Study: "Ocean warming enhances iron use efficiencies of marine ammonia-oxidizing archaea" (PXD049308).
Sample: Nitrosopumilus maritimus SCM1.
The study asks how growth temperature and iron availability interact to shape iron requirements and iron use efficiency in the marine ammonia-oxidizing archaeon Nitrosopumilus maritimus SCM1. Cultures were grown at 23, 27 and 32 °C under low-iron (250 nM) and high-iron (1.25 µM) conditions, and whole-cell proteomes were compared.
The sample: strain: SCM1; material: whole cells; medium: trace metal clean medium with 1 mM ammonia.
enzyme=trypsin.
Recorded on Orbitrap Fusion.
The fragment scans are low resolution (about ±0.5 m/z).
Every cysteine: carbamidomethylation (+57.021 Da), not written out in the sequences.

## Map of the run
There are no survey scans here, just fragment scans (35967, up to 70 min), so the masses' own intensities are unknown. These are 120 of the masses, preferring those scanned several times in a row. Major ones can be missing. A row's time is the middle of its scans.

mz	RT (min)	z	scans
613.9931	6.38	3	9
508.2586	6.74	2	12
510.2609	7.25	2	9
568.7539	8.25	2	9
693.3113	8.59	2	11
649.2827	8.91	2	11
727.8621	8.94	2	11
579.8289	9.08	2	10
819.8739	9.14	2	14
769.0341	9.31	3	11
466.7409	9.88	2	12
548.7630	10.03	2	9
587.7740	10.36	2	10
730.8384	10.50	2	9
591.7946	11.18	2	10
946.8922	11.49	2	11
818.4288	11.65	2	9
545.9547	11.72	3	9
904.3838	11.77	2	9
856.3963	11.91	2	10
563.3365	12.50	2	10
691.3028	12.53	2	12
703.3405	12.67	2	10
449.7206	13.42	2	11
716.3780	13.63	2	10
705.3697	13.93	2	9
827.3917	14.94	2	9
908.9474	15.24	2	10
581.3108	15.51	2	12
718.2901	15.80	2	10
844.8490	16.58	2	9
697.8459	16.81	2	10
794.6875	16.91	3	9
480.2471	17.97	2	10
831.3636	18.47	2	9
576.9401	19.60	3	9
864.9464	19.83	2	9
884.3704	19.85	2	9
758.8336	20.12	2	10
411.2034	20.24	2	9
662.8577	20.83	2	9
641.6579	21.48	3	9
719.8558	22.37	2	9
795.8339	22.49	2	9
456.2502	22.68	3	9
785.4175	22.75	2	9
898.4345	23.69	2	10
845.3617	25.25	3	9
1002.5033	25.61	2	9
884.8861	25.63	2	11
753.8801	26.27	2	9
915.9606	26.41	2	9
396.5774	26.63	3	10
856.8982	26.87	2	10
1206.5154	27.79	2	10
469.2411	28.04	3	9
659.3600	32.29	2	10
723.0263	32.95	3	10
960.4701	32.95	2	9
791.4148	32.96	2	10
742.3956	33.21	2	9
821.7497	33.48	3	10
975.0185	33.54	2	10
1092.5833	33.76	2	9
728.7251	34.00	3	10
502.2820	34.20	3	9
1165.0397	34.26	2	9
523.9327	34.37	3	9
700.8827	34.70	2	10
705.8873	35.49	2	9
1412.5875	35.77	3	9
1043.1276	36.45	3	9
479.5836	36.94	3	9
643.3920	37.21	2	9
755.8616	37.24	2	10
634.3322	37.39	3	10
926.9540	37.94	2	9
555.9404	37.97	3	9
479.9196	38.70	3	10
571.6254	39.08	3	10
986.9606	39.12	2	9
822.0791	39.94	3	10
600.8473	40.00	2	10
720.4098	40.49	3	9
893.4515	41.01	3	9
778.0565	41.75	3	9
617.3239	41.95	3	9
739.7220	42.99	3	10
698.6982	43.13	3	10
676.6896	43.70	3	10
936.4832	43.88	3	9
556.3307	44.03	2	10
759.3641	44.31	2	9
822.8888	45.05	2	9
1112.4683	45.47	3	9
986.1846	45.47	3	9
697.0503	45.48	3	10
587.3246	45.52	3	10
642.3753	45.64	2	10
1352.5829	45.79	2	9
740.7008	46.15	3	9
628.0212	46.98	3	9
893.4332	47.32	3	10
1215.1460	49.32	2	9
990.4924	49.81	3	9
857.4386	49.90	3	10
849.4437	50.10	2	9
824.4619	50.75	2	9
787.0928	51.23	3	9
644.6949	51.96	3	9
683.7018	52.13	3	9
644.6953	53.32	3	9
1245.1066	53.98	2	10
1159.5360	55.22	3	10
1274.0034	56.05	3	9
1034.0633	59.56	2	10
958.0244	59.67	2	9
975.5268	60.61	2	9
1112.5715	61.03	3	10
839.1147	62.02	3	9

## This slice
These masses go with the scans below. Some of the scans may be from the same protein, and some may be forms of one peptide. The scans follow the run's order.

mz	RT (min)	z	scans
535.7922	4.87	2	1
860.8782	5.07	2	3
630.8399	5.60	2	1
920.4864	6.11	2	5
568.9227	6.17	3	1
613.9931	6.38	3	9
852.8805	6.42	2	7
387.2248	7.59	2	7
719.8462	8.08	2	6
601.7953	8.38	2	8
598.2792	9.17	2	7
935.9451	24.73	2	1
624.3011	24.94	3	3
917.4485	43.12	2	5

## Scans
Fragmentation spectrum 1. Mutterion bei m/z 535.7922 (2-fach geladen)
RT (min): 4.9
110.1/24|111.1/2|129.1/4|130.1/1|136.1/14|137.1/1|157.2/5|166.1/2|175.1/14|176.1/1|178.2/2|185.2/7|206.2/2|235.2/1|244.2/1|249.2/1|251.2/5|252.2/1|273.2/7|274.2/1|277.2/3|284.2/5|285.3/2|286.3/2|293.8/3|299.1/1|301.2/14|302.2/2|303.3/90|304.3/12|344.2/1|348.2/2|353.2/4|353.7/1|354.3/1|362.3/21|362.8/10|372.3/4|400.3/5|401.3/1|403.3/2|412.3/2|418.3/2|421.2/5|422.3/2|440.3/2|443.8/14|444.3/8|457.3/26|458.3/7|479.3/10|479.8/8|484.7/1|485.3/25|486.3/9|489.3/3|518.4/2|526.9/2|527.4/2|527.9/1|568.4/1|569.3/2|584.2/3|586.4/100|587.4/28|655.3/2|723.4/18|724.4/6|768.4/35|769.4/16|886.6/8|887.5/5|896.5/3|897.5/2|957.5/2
Putative peptide: LAYHPADKR (prob. 99%)
Source protein: Trans-sialidase (Nmar_0559, A9A242)
Explained peaks:
110.1: H immonium
136.1: Y immonium
175.1: y1
185.2: b2
293.8: y5^2
303.3: y2
362.3: y6^2
400.3: y3-H2O
443.8: y7^2
457.3: a4
479.3: y8^2
485.3: b4
486.3: b4+i
489.3: y4
569.3: y5-NH3
586.4: y5
587.4: y5+i
723.4: y6
724.4: y6+i
768.4: b7
769.4: b7+i
886.6: y7
887.5: y7+i
896.5: b8

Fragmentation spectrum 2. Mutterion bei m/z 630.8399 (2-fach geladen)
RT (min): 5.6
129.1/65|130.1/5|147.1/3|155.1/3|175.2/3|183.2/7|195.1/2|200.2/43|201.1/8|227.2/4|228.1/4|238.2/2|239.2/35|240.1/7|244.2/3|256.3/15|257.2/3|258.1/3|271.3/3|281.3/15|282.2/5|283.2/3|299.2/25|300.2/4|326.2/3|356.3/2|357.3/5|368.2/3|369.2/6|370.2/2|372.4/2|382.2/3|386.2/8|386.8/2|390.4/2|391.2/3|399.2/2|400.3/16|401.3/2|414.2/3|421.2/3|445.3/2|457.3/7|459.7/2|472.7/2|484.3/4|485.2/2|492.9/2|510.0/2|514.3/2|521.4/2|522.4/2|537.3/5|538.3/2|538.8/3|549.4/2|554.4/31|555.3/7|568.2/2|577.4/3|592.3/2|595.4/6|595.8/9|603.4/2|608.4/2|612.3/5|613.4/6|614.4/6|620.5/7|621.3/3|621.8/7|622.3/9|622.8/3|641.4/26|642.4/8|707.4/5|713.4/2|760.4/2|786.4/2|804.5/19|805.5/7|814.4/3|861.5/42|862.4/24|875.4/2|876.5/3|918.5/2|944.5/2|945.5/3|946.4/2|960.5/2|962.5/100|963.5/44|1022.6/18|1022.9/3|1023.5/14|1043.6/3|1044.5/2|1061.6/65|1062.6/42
Putative peptide: AKVTGYSPAPNR (prob. 99%)
Source protein: Trans-sialidase (Nmar_0559, A9A242)
Explained peaks:
175.2: y1
183.2: b2-NH3
200.2: b2
271.3: a3
281.3: b3-H2O
299.2: b3
368.2: y3-H2O
372.4: a4
386.2: y3
400.3: b4
401.3: b4+i
537.3: y5-NH3
538.3: y5-NH3+i
554.4: y5
555.3: y5+i
595.4: y11^2
603.4: b6-NH3
620.5: b6
621.3: b6+i
641.4: y6
642.4: y6+i
707.4: b7
804.5: y7 or b8
861.5: y8
862.4: y8+i
944.5: y9-H2O
945.5: y9-NH3
946.4: y9-NH3+i
962.5: y9
963.5: y9+i
1043.6: y10-H2O
1061.6: y10
1062.6: y10+i

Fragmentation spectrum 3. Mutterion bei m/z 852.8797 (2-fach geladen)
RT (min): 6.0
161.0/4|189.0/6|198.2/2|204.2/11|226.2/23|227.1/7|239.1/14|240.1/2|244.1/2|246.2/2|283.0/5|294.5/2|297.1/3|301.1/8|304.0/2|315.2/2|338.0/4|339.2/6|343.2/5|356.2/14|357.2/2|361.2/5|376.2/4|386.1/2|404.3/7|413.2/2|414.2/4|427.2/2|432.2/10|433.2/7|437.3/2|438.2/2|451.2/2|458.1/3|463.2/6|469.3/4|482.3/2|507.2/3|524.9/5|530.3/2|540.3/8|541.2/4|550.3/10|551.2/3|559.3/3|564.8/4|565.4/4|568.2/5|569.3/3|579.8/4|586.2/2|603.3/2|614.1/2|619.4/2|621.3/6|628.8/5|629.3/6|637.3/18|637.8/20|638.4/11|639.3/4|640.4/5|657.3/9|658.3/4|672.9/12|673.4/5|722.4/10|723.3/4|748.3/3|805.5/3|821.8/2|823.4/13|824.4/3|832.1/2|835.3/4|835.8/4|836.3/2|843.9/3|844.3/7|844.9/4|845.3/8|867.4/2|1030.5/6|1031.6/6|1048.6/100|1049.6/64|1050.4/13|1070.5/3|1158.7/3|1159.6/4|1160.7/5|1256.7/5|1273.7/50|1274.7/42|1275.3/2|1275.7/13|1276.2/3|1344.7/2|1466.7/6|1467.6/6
Putative peptide: GMGDAPQPQTTASSGDGK (prob. 99%)
Source protein: Trans-sialidase (Nmar_0559, A9A242)
Explained peaks:
189.0: b2
204.2: y2
246.2: b3
343.2: b4-H2O
361.2: b4
376.2: y4
404.3: a5
414.2: b5-H2O
432.2: b5
463.2: y5
550.3: y6
551.2: y6+i
603.3: y7-H2O
621.3: y7
629.3: a7
637.3: y13^2
640.4: b7-NH3
657.3: b7
658.3: b7+i
672.9: y14^2
722.4: y8
723.3: y8+i
823.4: y9
1030.5: y11-H2O
1031.6: y11-NH3
1048.6: y11
1049.6: y11+i
1158.7: y12-H2O
1159.6: y12-NH3
1273.7: y13
1274.7: y13+i
1344.7: y14

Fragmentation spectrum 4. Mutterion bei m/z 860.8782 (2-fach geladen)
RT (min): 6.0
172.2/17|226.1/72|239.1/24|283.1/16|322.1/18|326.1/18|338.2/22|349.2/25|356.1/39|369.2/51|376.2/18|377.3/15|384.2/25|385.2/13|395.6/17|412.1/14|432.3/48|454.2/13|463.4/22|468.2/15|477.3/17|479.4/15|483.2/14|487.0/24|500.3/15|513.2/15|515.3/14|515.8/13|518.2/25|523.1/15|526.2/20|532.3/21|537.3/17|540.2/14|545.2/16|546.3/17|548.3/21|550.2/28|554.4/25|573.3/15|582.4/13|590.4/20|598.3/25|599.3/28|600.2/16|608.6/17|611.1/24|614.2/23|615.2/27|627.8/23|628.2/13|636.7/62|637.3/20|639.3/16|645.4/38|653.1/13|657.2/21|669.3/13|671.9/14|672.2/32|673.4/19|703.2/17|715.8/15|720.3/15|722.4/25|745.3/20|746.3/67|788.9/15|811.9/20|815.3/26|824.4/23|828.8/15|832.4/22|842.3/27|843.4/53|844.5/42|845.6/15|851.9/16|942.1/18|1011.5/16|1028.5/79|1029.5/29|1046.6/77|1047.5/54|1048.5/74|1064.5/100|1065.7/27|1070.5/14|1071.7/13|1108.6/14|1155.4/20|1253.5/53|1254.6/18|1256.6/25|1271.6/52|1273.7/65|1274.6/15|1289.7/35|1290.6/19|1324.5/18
Relative to scan 3, this peptide measures about 16.00 Da heavier. The peaks in common include scan 3's y4, y5, y6, y8, y11, y13 and y13^2.
Putative peptide: GM[+15.9949]GDAPQPQTTASSGDGK (prob. 90%)
Source protein: Trans-sialidase (Nmar_0559, A9A242)
Explained peaks:
349.2: a4
376.2: y4
463.4: y5
545.2: b6
550.2: y6
637.3: y13^2
722.4: y8
832.4: y17^2
851.9: parent-H2O^2
1048.5: y11
1256.6: y13-NH3
1273.7: y13
1274.6: y13+i

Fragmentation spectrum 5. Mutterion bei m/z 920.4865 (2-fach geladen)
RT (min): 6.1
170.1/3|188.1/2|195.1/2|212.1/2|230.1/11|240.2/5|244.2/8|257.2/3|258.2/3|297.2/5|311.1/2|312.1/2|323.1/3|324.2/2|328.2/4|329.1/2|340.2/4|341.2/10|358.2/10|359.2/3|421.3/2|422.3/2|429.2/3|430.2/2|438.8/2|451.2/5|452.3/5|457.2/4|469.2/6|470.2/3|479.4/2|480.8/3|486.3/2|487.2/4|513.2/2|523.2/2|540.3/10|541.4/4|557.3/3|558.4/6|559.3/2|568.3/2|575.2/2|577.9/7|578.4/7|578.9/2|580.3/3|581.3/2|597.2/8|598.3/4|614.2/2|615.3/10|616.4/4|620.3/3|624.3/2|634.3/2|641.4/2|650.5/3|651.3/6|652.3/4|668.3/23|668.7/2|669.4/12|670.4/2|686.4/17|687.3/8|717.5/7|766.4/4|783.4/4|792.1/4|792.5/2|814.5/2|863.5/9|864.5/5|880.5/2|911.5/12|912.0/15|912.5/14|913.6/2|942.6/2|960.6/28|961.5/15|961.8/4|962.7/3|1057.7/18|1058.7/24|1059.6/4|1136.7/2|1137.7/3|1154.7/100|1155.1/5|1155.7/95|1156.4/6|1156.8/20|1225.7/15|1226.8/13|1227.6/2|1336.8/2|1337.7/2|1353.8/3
Putative peptide: EQTQQAPPPPPEPAKPK (prob. 99%)
Source protein: Trans-sialidase (Nmar_0559, A9A242)
Explained peaks:
230.1: a2
240.2: b2-H2O
244.2: y2
258.2: b2
341.2: b3-H2O
359.2: b3
469.2: b4-H2O
480.8: y9^2
487.2: b4
540.3: y5
541.4: y5+i
577.9: y11^2
597.2: b5-H2O
615.3: b5
616.4: b5+i
668.3: b6-H2O
686.4: b6
687.3: b6+i
783.4: b7
792.1: y15^2
863.5: y8
864.5: y8+i
880.5: b8
911.5: parent-H2O^2
942.6: y9-H2O
960.6: y9
961.5: y9+i
1057.7: y10
1136.7: y11-H2O
1137.7: y11-NH3
1154.7: y11
1225.7: y12
1226.8: y12+i
1336.8: y13-NH3
1353.8: y13

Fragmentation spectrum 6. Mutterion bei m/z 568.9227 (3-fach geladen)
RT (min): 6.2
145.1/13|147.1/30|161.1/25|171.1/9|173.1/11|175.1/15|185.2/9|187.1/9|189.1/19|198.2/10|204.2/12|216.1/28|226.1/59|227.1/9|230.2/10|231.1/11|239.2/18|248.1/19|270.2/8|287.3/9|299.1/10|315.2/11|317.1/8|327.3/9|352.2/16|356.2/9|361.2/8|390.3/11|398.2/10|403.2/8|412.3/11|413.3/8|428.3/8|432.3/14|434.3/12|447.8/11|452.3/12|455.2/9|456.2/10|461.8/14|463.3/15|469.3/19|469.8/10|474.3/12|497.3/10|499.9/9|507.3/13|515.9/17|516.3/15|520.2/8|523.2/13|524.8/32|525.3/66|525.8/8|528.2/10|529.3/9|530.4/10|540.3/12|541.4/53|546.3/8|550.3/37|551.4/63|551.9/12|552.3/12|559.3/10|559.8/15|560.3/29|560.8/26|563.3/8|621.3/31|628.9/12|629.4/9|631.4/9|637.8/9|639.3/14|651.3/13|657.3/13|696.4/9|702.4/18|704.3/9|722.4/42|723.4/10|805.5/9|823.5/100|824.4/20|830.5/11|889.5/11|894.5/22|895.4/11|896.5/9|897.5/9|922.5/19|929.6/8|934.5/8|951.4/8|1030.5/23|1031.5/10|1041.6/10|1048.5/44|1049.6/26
The same neutral mass as scan 3, at another charge and at about the same time. The peaks in common include that scan's b7, y2, y5, y6, y7, y8, y9 and y11.
Putative peptide: GMGDAPQPQTTASSGDGK (prob. 99%)
Source protein: Trans-sialidase (Nmar_0559, A9A242)
Explained peaks:
147.1: y1
161.1: a2
171.1: b2-H2O
189.1: b2
204.2: y2
361.2: b4
412.3: y9^2
432.3: b5
463.3: y5
524.8: y11^2
550.3: y6
563.3: parent-H2O^3
621.3: y7
639.3: b7-H2O
657.3: b7
704.3: y8-H2O
722.4: y8
723.4: y8+i
823.5: y9
934.5: y10-NH3
951.4: y10
1048.5: y11
1049.6: y11+i

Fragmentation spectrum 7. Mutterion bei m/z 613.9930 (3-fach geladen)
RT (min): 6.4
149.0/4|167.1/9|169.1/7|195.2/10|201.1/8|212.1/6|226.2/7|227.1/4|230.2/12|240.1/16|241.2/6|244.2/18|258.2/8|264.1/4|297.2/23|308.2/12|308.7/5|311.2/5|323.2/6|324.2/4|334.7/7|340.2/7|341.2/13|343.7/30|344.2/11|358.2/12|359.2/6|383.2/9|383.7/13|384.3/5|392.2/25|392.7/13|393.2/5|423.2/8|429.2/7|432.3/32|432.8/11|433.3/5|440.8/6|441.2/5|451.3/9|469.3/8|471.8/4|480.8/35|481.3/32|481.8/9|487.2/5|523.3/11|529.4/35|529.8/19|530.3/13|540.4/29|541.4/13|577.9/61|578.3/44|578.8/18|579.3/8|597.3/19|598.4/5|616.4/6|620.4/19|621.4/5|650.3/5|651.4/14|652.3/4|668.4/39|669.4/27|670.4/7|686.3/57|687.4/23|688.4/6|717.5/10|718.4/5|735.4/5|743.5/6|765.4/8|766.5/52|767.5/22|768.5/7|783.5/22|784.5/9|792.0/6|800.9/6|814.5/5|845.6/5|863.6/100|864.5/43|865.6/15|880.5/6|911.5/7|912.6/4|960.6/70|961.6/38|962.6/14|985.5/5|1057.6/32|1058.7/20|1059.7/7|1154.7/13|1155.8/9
The same neutral mass as scan 5, in a different charge state and at about the same time. Recurring here: that scan's y5, y8, y9, y9^2, y10, y11, y11^2 and y15^2.
Putative peptide: EQTQQAPPPPPEPAKPK (prob. 99%)
Source protein: Trans-sialidase (Nmar_0559, A9A242)
Explained peaks:
226.2: y2-H2O
230.2: a2
240.1: b2-H2O
244.2: y2
258.2: b2
341.2: b3-H2O
383.7: y7^2
423.2: y8-H2O^2
432.3: y8^2
440.8: b8^2
469.3: b4-H2O
480.8: y9^2
487.2: b4
529.4: y10^2
540.4: y5
541.4: y5+i
577.9: y11^2
597.3: b5-H2O
598.4: b5-H2O+i
668.4: b6-H2O or y13-H2O^2
686.3: b6
687.4: b6+i
765.4: b7-H2O
766.5: y7
767.5: y7+i
792.0: y15^2
863.6: y8
864.5: y8+i
880.5: b8
960.6: y9
961.6: y9+i
1057.6: y10
1058.7: y10+i
1154.7: y11
1155.8: y11+i

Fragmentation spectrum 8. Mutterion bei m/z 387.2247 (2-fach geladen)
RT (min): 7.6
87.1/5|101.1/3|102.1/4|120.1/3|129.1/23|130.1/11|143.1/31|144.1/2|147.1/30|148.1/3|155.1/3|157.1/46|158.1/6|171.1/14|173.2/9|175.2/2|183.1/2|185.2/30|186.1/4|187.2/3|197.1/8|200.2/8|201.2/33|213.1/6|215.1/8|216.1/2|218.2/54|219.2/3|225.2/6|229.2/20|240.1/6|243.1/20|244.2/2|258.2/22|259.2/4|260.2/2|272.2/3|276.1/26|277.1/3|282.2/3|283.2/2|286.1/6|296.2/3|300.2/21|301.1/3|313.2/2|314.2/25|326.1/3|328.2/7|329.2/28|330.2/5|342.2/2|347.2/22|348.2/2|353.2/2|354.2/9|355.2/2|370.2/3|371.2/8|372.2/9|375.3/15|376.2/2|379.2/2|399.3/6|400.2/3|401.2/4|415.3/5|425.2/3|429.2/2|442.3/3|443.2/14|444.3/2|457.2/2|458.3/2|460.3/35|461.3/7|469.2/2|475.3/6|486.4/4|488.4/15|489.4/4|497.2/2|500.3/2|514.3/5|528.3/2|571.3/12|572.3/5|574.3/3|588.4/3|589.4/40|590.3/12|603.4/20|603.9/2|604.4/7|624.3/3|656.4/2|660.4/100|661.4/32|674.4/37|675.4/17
Putative peptide: IAELEAK (prob. 98%)
Source protein: Trans-sialidase (Nmar_0559, A9A242)
Explained peaks:
129.1: y1-H2O
147.1: y1
157.1: a2
185.2: b2
200.2: y2-H2O
201.2: y2-NH3
218.2: y2
296.2: b3-H2O
314.2: b3
329.2: y3-H2O
347.2: y3
442.3: y4-H2O
460.3: y4
461.3: y4+i
571.3: y5-H2O
589.4: y5
590.3: y5+i
660.4: y6
661.4: y6+i

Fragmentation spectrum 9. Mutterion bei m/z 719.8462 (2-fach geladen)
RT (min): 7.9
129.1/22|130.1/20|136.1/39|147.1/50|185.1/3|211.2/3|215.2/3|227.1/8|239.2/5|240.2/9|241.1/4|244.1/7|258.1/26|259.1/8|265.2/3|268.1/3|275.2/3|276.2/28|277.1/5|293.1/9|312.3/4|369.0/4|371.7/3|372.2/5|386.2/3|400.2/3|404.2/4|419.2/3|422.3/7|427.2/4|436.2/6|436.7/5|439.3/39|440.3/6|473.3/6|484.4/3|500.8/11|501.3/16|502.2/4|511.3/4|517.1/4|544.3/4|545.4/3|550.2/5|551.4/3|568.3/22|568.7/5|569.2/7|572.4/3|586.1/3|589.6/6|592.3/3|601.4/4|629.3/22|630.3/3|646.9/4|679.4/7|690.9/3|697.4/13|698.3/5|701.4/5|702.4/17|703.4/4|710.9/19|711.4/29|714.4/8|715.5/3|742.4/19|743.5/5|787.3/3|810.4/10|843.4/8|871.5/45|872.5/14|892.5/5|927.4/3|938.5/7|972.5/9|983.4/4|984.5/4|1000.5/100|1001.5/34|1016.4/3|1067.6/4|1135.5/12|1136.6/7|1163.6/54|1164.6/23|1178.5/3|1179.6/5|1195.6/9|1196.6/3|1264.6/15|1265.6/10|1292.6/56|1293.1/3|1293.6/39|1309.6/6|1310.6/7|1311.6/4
Putative peptide: SRQEQLEEYEK (prob. 99%)
Source protein: Trans-sialidase (Nmar_0559, A9A242)
Explained peaks:
129.1: y1-H2O
136.1: Y immonium
147.1: y1
227.1: b2-NH3
244.1: b2
258.1: y2-H2O
276.2: y2
372.2: b3
422.3: y3-NH3
439.3: y3
440.3: y3+i
473.3: a4
500.8: b8^2
501.3: b4
502.2: b4+i
550.2: y4-H2O
568.3: y4
601.4: a5
629.3: b5
630.3: b5+i
679.4: y5-H2O
697.4: y5
698.3: y5+i
710.9: parent-H2O^2
714.4: a6
742.4: b6
743.5: b6+i
810.4: y6
871.5: b7
872.5: b7+i
938.5: y7
972.5: a8
983.4: b8-NH3
1000.5: b8
1001.5: b8+i
1067.6: y8
1135.5: a9
1163.6: b9
1164.6: b9+i
1178.5: y9-NH3
1195.6: y9
1196.6: y9+i
1264.6: a10
1292.6: b10

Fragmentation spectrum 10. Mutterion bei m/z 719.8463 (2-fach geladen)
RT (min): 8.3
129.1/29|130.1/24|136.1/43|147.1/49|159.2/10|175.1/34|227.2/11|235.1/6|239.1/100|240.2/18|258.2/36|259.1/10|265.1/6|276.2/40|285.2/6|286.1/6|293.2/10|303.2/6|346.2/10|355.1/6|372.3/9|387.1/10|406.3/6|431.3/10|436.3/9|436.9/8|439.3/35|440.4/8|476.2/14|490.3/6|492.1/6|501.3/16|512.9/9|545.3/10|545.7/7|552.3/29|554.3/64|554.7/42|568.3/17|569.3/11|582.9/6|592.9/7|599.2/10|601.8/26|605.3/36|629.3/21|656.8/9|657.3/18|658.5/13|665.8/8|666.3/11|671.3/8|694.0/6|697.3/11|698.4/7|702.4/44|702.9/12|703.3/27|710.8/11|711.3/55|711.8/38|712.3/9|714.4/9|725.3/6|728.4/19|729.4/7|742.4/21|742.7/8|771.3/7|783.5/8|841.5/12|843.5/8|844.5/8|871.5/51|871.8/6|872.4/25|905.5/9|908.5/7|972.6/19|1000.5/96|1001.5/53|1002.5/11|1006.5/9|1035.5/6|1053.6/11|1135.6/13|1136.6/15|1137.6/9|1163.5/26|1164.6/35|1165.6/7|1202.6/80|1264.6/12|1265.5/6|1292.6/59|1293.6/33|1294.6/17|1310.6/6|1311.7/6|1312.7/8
The same precursor as scan 9 and at about the same time. Recurring here: that scan's b8, b9, b10, y1, y2, y3, y4 and y5.
Putative peptide: SRQEQLEEYEK (prob. 99%)
Source protein: Trans-sialidase (Nmar_0559, A9A242)
Explained peaks:
129.1: y1-H2O
136.1: Y immonium
147.1: y1
227.2: b2-NH3
258.2: y2-H2O
276.2: y2
355.1: b3-NH3
372.3: b3
436.3: b7^2
439.3: y3
440.4: y3+i
501.3: b4
568.3: y4
629.3: b5
697.3: y5
698.4: y5+i
710.8: parent-H2O^2
714.4: a6
725.3: b6-NH3
742.4: b6
843.5: a7
871.5: b7
1000.5: b8
1001.5: b8+i
1135.6: a9
1163.5: b9
1264.6: a10
1292.6: b10
1293.6: b10+i

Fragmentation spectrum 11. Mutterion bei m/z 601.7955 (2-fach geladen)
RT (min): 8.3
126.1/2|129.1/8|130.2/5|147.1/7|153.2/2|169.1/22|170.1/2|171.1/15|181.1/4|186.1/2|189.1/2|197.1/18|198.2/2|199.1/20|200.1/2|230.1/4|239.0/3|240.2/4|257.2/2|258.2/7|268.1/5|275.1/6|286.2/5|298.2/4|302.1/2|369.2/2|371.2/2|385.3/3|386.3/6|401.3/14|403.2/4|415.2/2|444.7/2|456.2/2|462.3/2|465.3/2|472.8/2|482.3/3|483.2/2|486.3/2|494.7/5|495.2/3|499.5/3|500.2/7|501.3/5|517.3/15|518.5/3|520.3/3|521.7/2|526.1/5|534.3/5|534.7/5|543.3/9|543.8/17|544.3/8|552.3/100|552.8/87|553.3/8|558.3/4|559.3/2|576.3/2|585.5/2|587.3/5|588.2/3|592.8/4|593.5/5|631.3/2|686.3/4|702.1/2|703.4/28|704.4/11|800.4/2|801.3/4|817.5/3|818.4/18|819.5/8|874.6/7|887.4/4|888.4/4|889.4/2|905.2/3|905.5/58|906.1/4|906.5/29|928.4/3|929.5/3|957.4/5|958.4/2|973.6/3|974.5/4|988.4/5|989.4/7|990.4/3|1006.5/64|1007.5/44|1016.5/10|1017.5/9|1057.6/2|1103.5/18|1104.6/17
Putative peptide: VPTSDWNQQK (prob. 99%)
Source protein: Trans-sialidase (Nmar_0559, A9A242)
Explained peaks:
129.1: y1-H2O
147.1: y1
169.1: a2
197.1: b2
257.2: y2-H2O
258.2: y2-NH3
275.1: y2
298.2: b3
403.2: y3
482.3: b5-H2O
517.3: y4
518.5: y4+i
543.3: y9-H2O^2
552.3: y9^2
703.4: y5
704.4: y5+i
801.3: y6-NH3
818.4: y6
819.5: y6+i
887.4: y7-H2O
905.5: y7
928.4: b8
989.4: y8-NH3
990.4: y8-NH3+i
1006.5: y8
1007.5: y8+i
1103.5: y9

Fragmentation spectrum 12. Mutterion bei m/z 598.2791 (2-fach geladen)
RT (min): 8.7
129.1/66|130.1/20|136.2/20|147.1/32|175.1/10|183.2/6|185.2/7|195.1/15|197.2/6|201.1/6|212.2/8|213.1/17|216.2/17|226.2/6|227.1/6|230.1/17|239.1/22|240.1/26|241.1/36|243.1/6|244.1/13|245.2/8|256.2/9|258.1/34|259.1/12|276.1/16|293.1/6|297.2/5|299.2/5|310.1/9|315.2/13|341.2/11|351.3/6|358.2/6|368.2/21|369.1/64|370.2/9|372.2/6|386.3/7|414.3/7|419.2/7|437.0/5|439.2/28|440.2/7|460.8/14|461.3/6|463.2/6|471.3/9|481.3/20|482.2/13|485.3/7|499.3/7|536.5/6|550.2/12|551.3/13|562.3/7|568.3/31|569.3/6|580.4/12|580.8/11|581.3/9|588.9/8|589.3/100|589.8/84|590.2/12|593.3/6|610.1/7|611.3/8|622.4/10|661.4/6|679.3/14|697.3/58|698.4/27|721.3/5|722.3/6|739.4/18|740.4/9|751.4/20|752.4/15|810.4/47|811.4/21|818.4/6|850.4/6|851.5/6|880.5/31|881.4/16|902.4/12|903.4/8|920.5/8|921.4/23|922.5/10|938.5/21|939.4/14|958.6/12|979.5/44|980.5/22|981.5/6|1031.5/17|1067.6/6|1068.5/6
Compared with scan 9, this peptide measures about 243.13 Da lighter. Recurring here: scan 9's y1, y2, y3, y4, y5, y6, y7 and y8. Moved by the same mass: that scan's b4 to 258.1 (b2 here), b5 to 386.3 (b3 here), b6 to 499.3 (b4 here).
Putative peptide: QEQLEEYEK (prob. 99%)
Source protein: Trans-sialidase (Nmar_0559, A9A242)
Explained peaks:
129.1: y1-H2O
136.2: Y immonium
147.1: y1
230.1: a2
240.1: b2-H2O
241.1: b2-NH3
258.1: b2
276.1: y2
358.2: a3
368.2: b3-H2O
369.1: b3-NH3
370.2: b3-NH3+i
386.3: b3
439.2: y3
440.2: y3+i
481.3: b4-H2O
499.3: b4
550.2: y4-H2O
568.3: y4
569.3: y4+i
589.3: parent-H2O^2
611.3: b5-NH3
679.3: y5-H2O
697.3: y5
698.4: y5+i
739.4: b6-H2O
810.4: y6
811.4: y6+i
902.4: b7-H2O
920.5: b7 or y7-H2O
921.4: y7-NH3
922.5: y7-NH3+i
938.5: y7
939.4: y7+i
1031.5: b8-H2O
1067.6: y8

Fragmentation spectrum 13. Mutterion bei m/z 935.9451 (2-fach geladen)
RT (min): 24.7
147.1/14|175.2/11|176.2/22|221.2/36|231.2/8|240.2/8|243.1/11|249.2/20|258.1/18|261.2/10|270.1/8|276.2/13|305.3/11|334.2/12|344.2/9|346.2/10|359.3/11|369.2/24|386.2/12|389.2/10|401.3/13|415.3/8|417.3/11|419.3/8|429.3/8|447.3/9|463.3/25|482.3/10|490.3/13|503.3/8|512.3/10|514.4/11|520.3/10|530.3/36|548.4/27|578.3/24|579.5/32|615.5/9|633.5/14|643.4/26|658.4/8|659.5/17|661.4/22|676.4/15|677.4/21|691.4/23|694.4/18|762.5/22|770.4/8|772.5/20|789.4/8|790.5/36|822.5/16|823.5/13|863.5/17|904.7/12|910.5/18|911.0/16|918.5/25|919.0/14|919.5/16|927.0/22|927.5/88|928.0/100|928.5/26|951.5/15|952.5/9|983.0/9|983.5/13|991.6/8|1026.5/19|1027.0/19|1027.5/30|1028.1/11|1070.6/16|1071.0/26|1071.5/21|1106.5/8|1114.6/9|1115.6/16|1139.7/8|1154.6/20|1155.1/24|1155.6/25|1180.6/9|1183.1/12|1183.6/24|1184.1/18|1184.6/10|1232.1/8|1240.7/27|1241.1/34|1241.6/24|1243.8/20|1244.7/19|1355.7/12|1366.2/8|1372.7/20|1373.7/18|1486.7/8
Against scan 12, the neutral mass is about 675.33 Da heavier. Recurring here: scan 12's b2 and b3. Shifted by that mass: that scan's y1 to 822.5 (y6 here), y2 to 951.5 (y7 here), y3 to 1114.6 (y8 here), y4 to 1243.8 (y9 here), y5 to 1372.7 (y10 here).
Putative peptide: QEQLEEYEKDYLQR (prob. 99%)
Source protein: Trans-sialidase (Nmar_0559, A9A242)
Explained peaks:
175.2: y1
240.2: b2-H2O
258.1: b2
369.2: b3-NH3
386.2: b3
482.3: b4-NH3
579.5: y4
676.4: y5-H2O
694.4: y5
822.5: y6
927.0: parent-H2O^2
951.5: y7
952.5: y7+i
1114.6: y8
1243.8: y9
1244.7: y9+i
1372.7: y10
1373.7: y10+i

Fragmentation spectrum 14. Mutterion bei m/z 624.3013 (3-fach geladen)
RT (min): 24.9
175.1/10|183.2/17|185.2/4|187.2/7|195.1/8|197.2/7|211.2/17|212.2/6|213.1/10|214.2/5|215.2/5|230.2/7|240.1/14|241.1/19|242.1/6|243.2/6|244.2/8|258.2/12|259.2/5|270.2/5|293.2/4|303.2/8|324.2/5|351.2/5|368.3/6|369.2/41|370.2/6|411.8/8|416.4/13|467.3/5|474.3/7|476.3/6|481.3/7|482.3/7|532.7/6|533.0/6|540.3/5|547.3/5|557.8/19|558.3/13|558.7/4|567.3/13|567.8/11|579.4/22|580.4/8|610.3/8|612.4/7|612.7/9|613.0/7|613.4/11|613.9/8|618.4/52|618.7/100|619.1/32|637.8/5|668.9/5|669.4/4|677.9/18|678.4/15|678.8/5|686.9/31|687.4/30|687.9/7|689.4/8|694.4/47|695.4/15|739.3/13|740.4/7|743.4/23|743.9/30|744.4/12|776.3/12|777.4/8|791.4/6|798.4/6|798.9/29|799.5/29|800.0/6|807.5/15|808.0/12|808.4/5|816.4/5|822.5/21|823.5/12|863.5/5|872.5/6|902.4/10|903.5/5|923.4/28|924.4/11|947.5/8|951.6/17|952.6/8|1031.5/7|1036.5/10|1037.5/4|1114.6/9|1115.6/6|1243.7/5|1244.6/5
The same neutral mass as scan 13, at another charge and at about the same time. Shared peaks include scan 13's b2, y1, y4, y5, y6, y7, y8 and y9.
Putative peptide: QEQLEEYEKDYLQR (prob. 99%)
Source protein: Trans-sialidase (Nmar_0559, A9A242)
Explained peaks:
175.1: y1
230.2: a2
240.1: b2-H2O
241.1: b2-NH3
258.2: b2
303.2: y2
368.3: b3-H2O
369.2: b3-NH3
370.2: b3-NH3+i
416.4: y3
476.3: y7^2
481.3: b4-H2O
482.3: b4-NH3
557.8: y8^2
579.4: y4
580.4: y4+i
610.3: b5-H2O
613.4: y9-H2O^2
618.7: parent-H2O^3
686.9: y10^2
694.4: y5
695.4: y5+i
739.3: b6-H2O
743.4: y11^2
807.5: y12^2
822.5: y6
823.5: y6+i
902.4: b7-H2O
903.5: b7-H2O+i
951.6: y7
952.6: y7+i
1031.5: b8-H2O
1114.6: y8
1115.6: y8+i
1243.7: y9

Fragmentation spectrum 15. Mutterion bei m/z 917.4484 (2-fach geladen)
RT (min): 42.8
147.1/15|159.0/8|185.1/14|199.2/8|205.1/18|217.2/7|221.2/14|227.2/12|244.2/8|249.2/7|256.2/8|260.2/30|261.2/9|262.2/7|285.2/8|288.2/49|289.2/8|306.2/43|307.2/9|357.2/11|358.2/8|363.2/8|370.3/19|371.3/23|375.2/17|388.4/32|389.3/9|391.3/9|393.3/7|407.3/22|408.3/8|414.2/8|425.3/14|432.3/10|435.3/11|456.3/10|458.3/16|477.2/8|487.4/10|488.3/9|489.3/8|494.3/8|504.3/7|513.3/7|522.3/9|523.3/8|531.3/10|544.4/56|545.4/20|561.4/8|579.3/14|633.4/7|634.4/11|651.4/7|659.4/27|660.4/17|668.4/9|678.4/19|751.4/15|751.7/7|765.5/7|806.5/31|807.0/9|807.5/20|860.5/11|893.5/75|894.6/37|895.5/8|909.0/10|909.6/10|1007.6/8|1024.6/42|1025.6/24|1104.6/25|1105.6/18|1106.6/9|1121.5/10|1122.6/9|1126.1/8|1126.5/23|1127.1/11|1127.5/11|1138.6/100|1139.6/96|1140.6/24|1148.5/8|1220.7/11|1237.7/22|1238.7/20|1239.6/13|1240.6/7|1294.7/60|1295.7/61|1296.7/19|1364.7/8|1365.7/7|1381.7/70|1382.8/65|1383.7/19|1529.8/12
Putative peptide: FGTFSGVNMSFDGVQIK (prob. 99%)
Source protein: Trans-sialidase (Nmar_0559, A9A242)
Explained peaks:
147.1: y1
205.1: b2
260.2: y2
288.2: b3-H2O
306.2: b3
370.3: y3-H2O
371.3: y3-NH3
388.4: y3
389.3: y3+i
425.3: a4
435.3: b4-H2O
487.4: y4
522.3: b5-H2O
544.4: y5
545.4: y5+i
579.3: b6-H2O
659.4: y6
668.4: a7
678.4: b7-H2O
806.5: y7
893.5: y8
894.6: y8+i
1007.6: y9-NH3
1024.6: y9
1025.6: y9+i
1138.6: y10
1220.7: y11-NH3
1237.7: y11
1238.7: y11+i
1294.7: y12
1295.7: y12+i
1364.7: y13-NH3
1365.7: y13-NH3+i
1381.7: y13
1382.8: y13+i

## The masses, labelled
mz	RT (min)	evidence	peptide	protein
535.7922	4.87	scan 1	LAYHPADKR	Trans-sialidase (A9A242)
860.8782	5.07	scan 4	GM[+15.9949]GDAPQPQTTASSGDGK	Trans-sialidase (A9A242)
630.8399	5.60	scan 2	AKVTGYSPAPNR	Trans-sialidase (A9A242)
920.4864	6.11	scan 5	EQTQQAPPPPPEPAKPK	Trans-sialidase (A9A242)
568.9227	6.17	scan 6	GMGDAPQPQTTASSGDGK	Trans-sialidase (A9A242)
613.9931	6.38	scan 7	EQTQQAPPPPPEPAKPK	Trans-sialidase (A9A242)
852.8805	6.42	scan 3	GMGDAPQPQTTASSGDGK	Trans-sialidase (A9A242)
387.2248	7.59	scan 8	IAELEAK	Trans-sialidase (A9A242)
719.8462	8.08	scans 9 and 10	SRQEQLEEYEK	Trans-sialidase (A9A242)
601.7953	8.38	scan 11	VPTSDWNQQK	Trans-sialidase (A9A242)
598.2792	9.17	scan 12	QEQLEEYEK	Trans-sialidase (A9A242)
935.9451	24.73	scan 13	QEQLEEYEKDYLQR	Trans-sialidase (A9A242)
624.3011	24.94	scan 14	QEQLEEYEKDYLQR	Trans-sialidase (A9A242)
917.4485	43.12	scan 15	FGTFSGVNMSFDGVQIK	Trans-sialidase (A9A242)

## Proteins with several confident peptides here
- Scans 1, 2, 3, 4, 5, 6, 7, 8, 9, 10, 11, 12, 13, 14 and 15: 10 peptides of Trans-sialidase (Nmar_0559, A9A242). These scans cover residues 17-23, 142-153, 165-174, 194-236 and 242-275 of its 331 residues.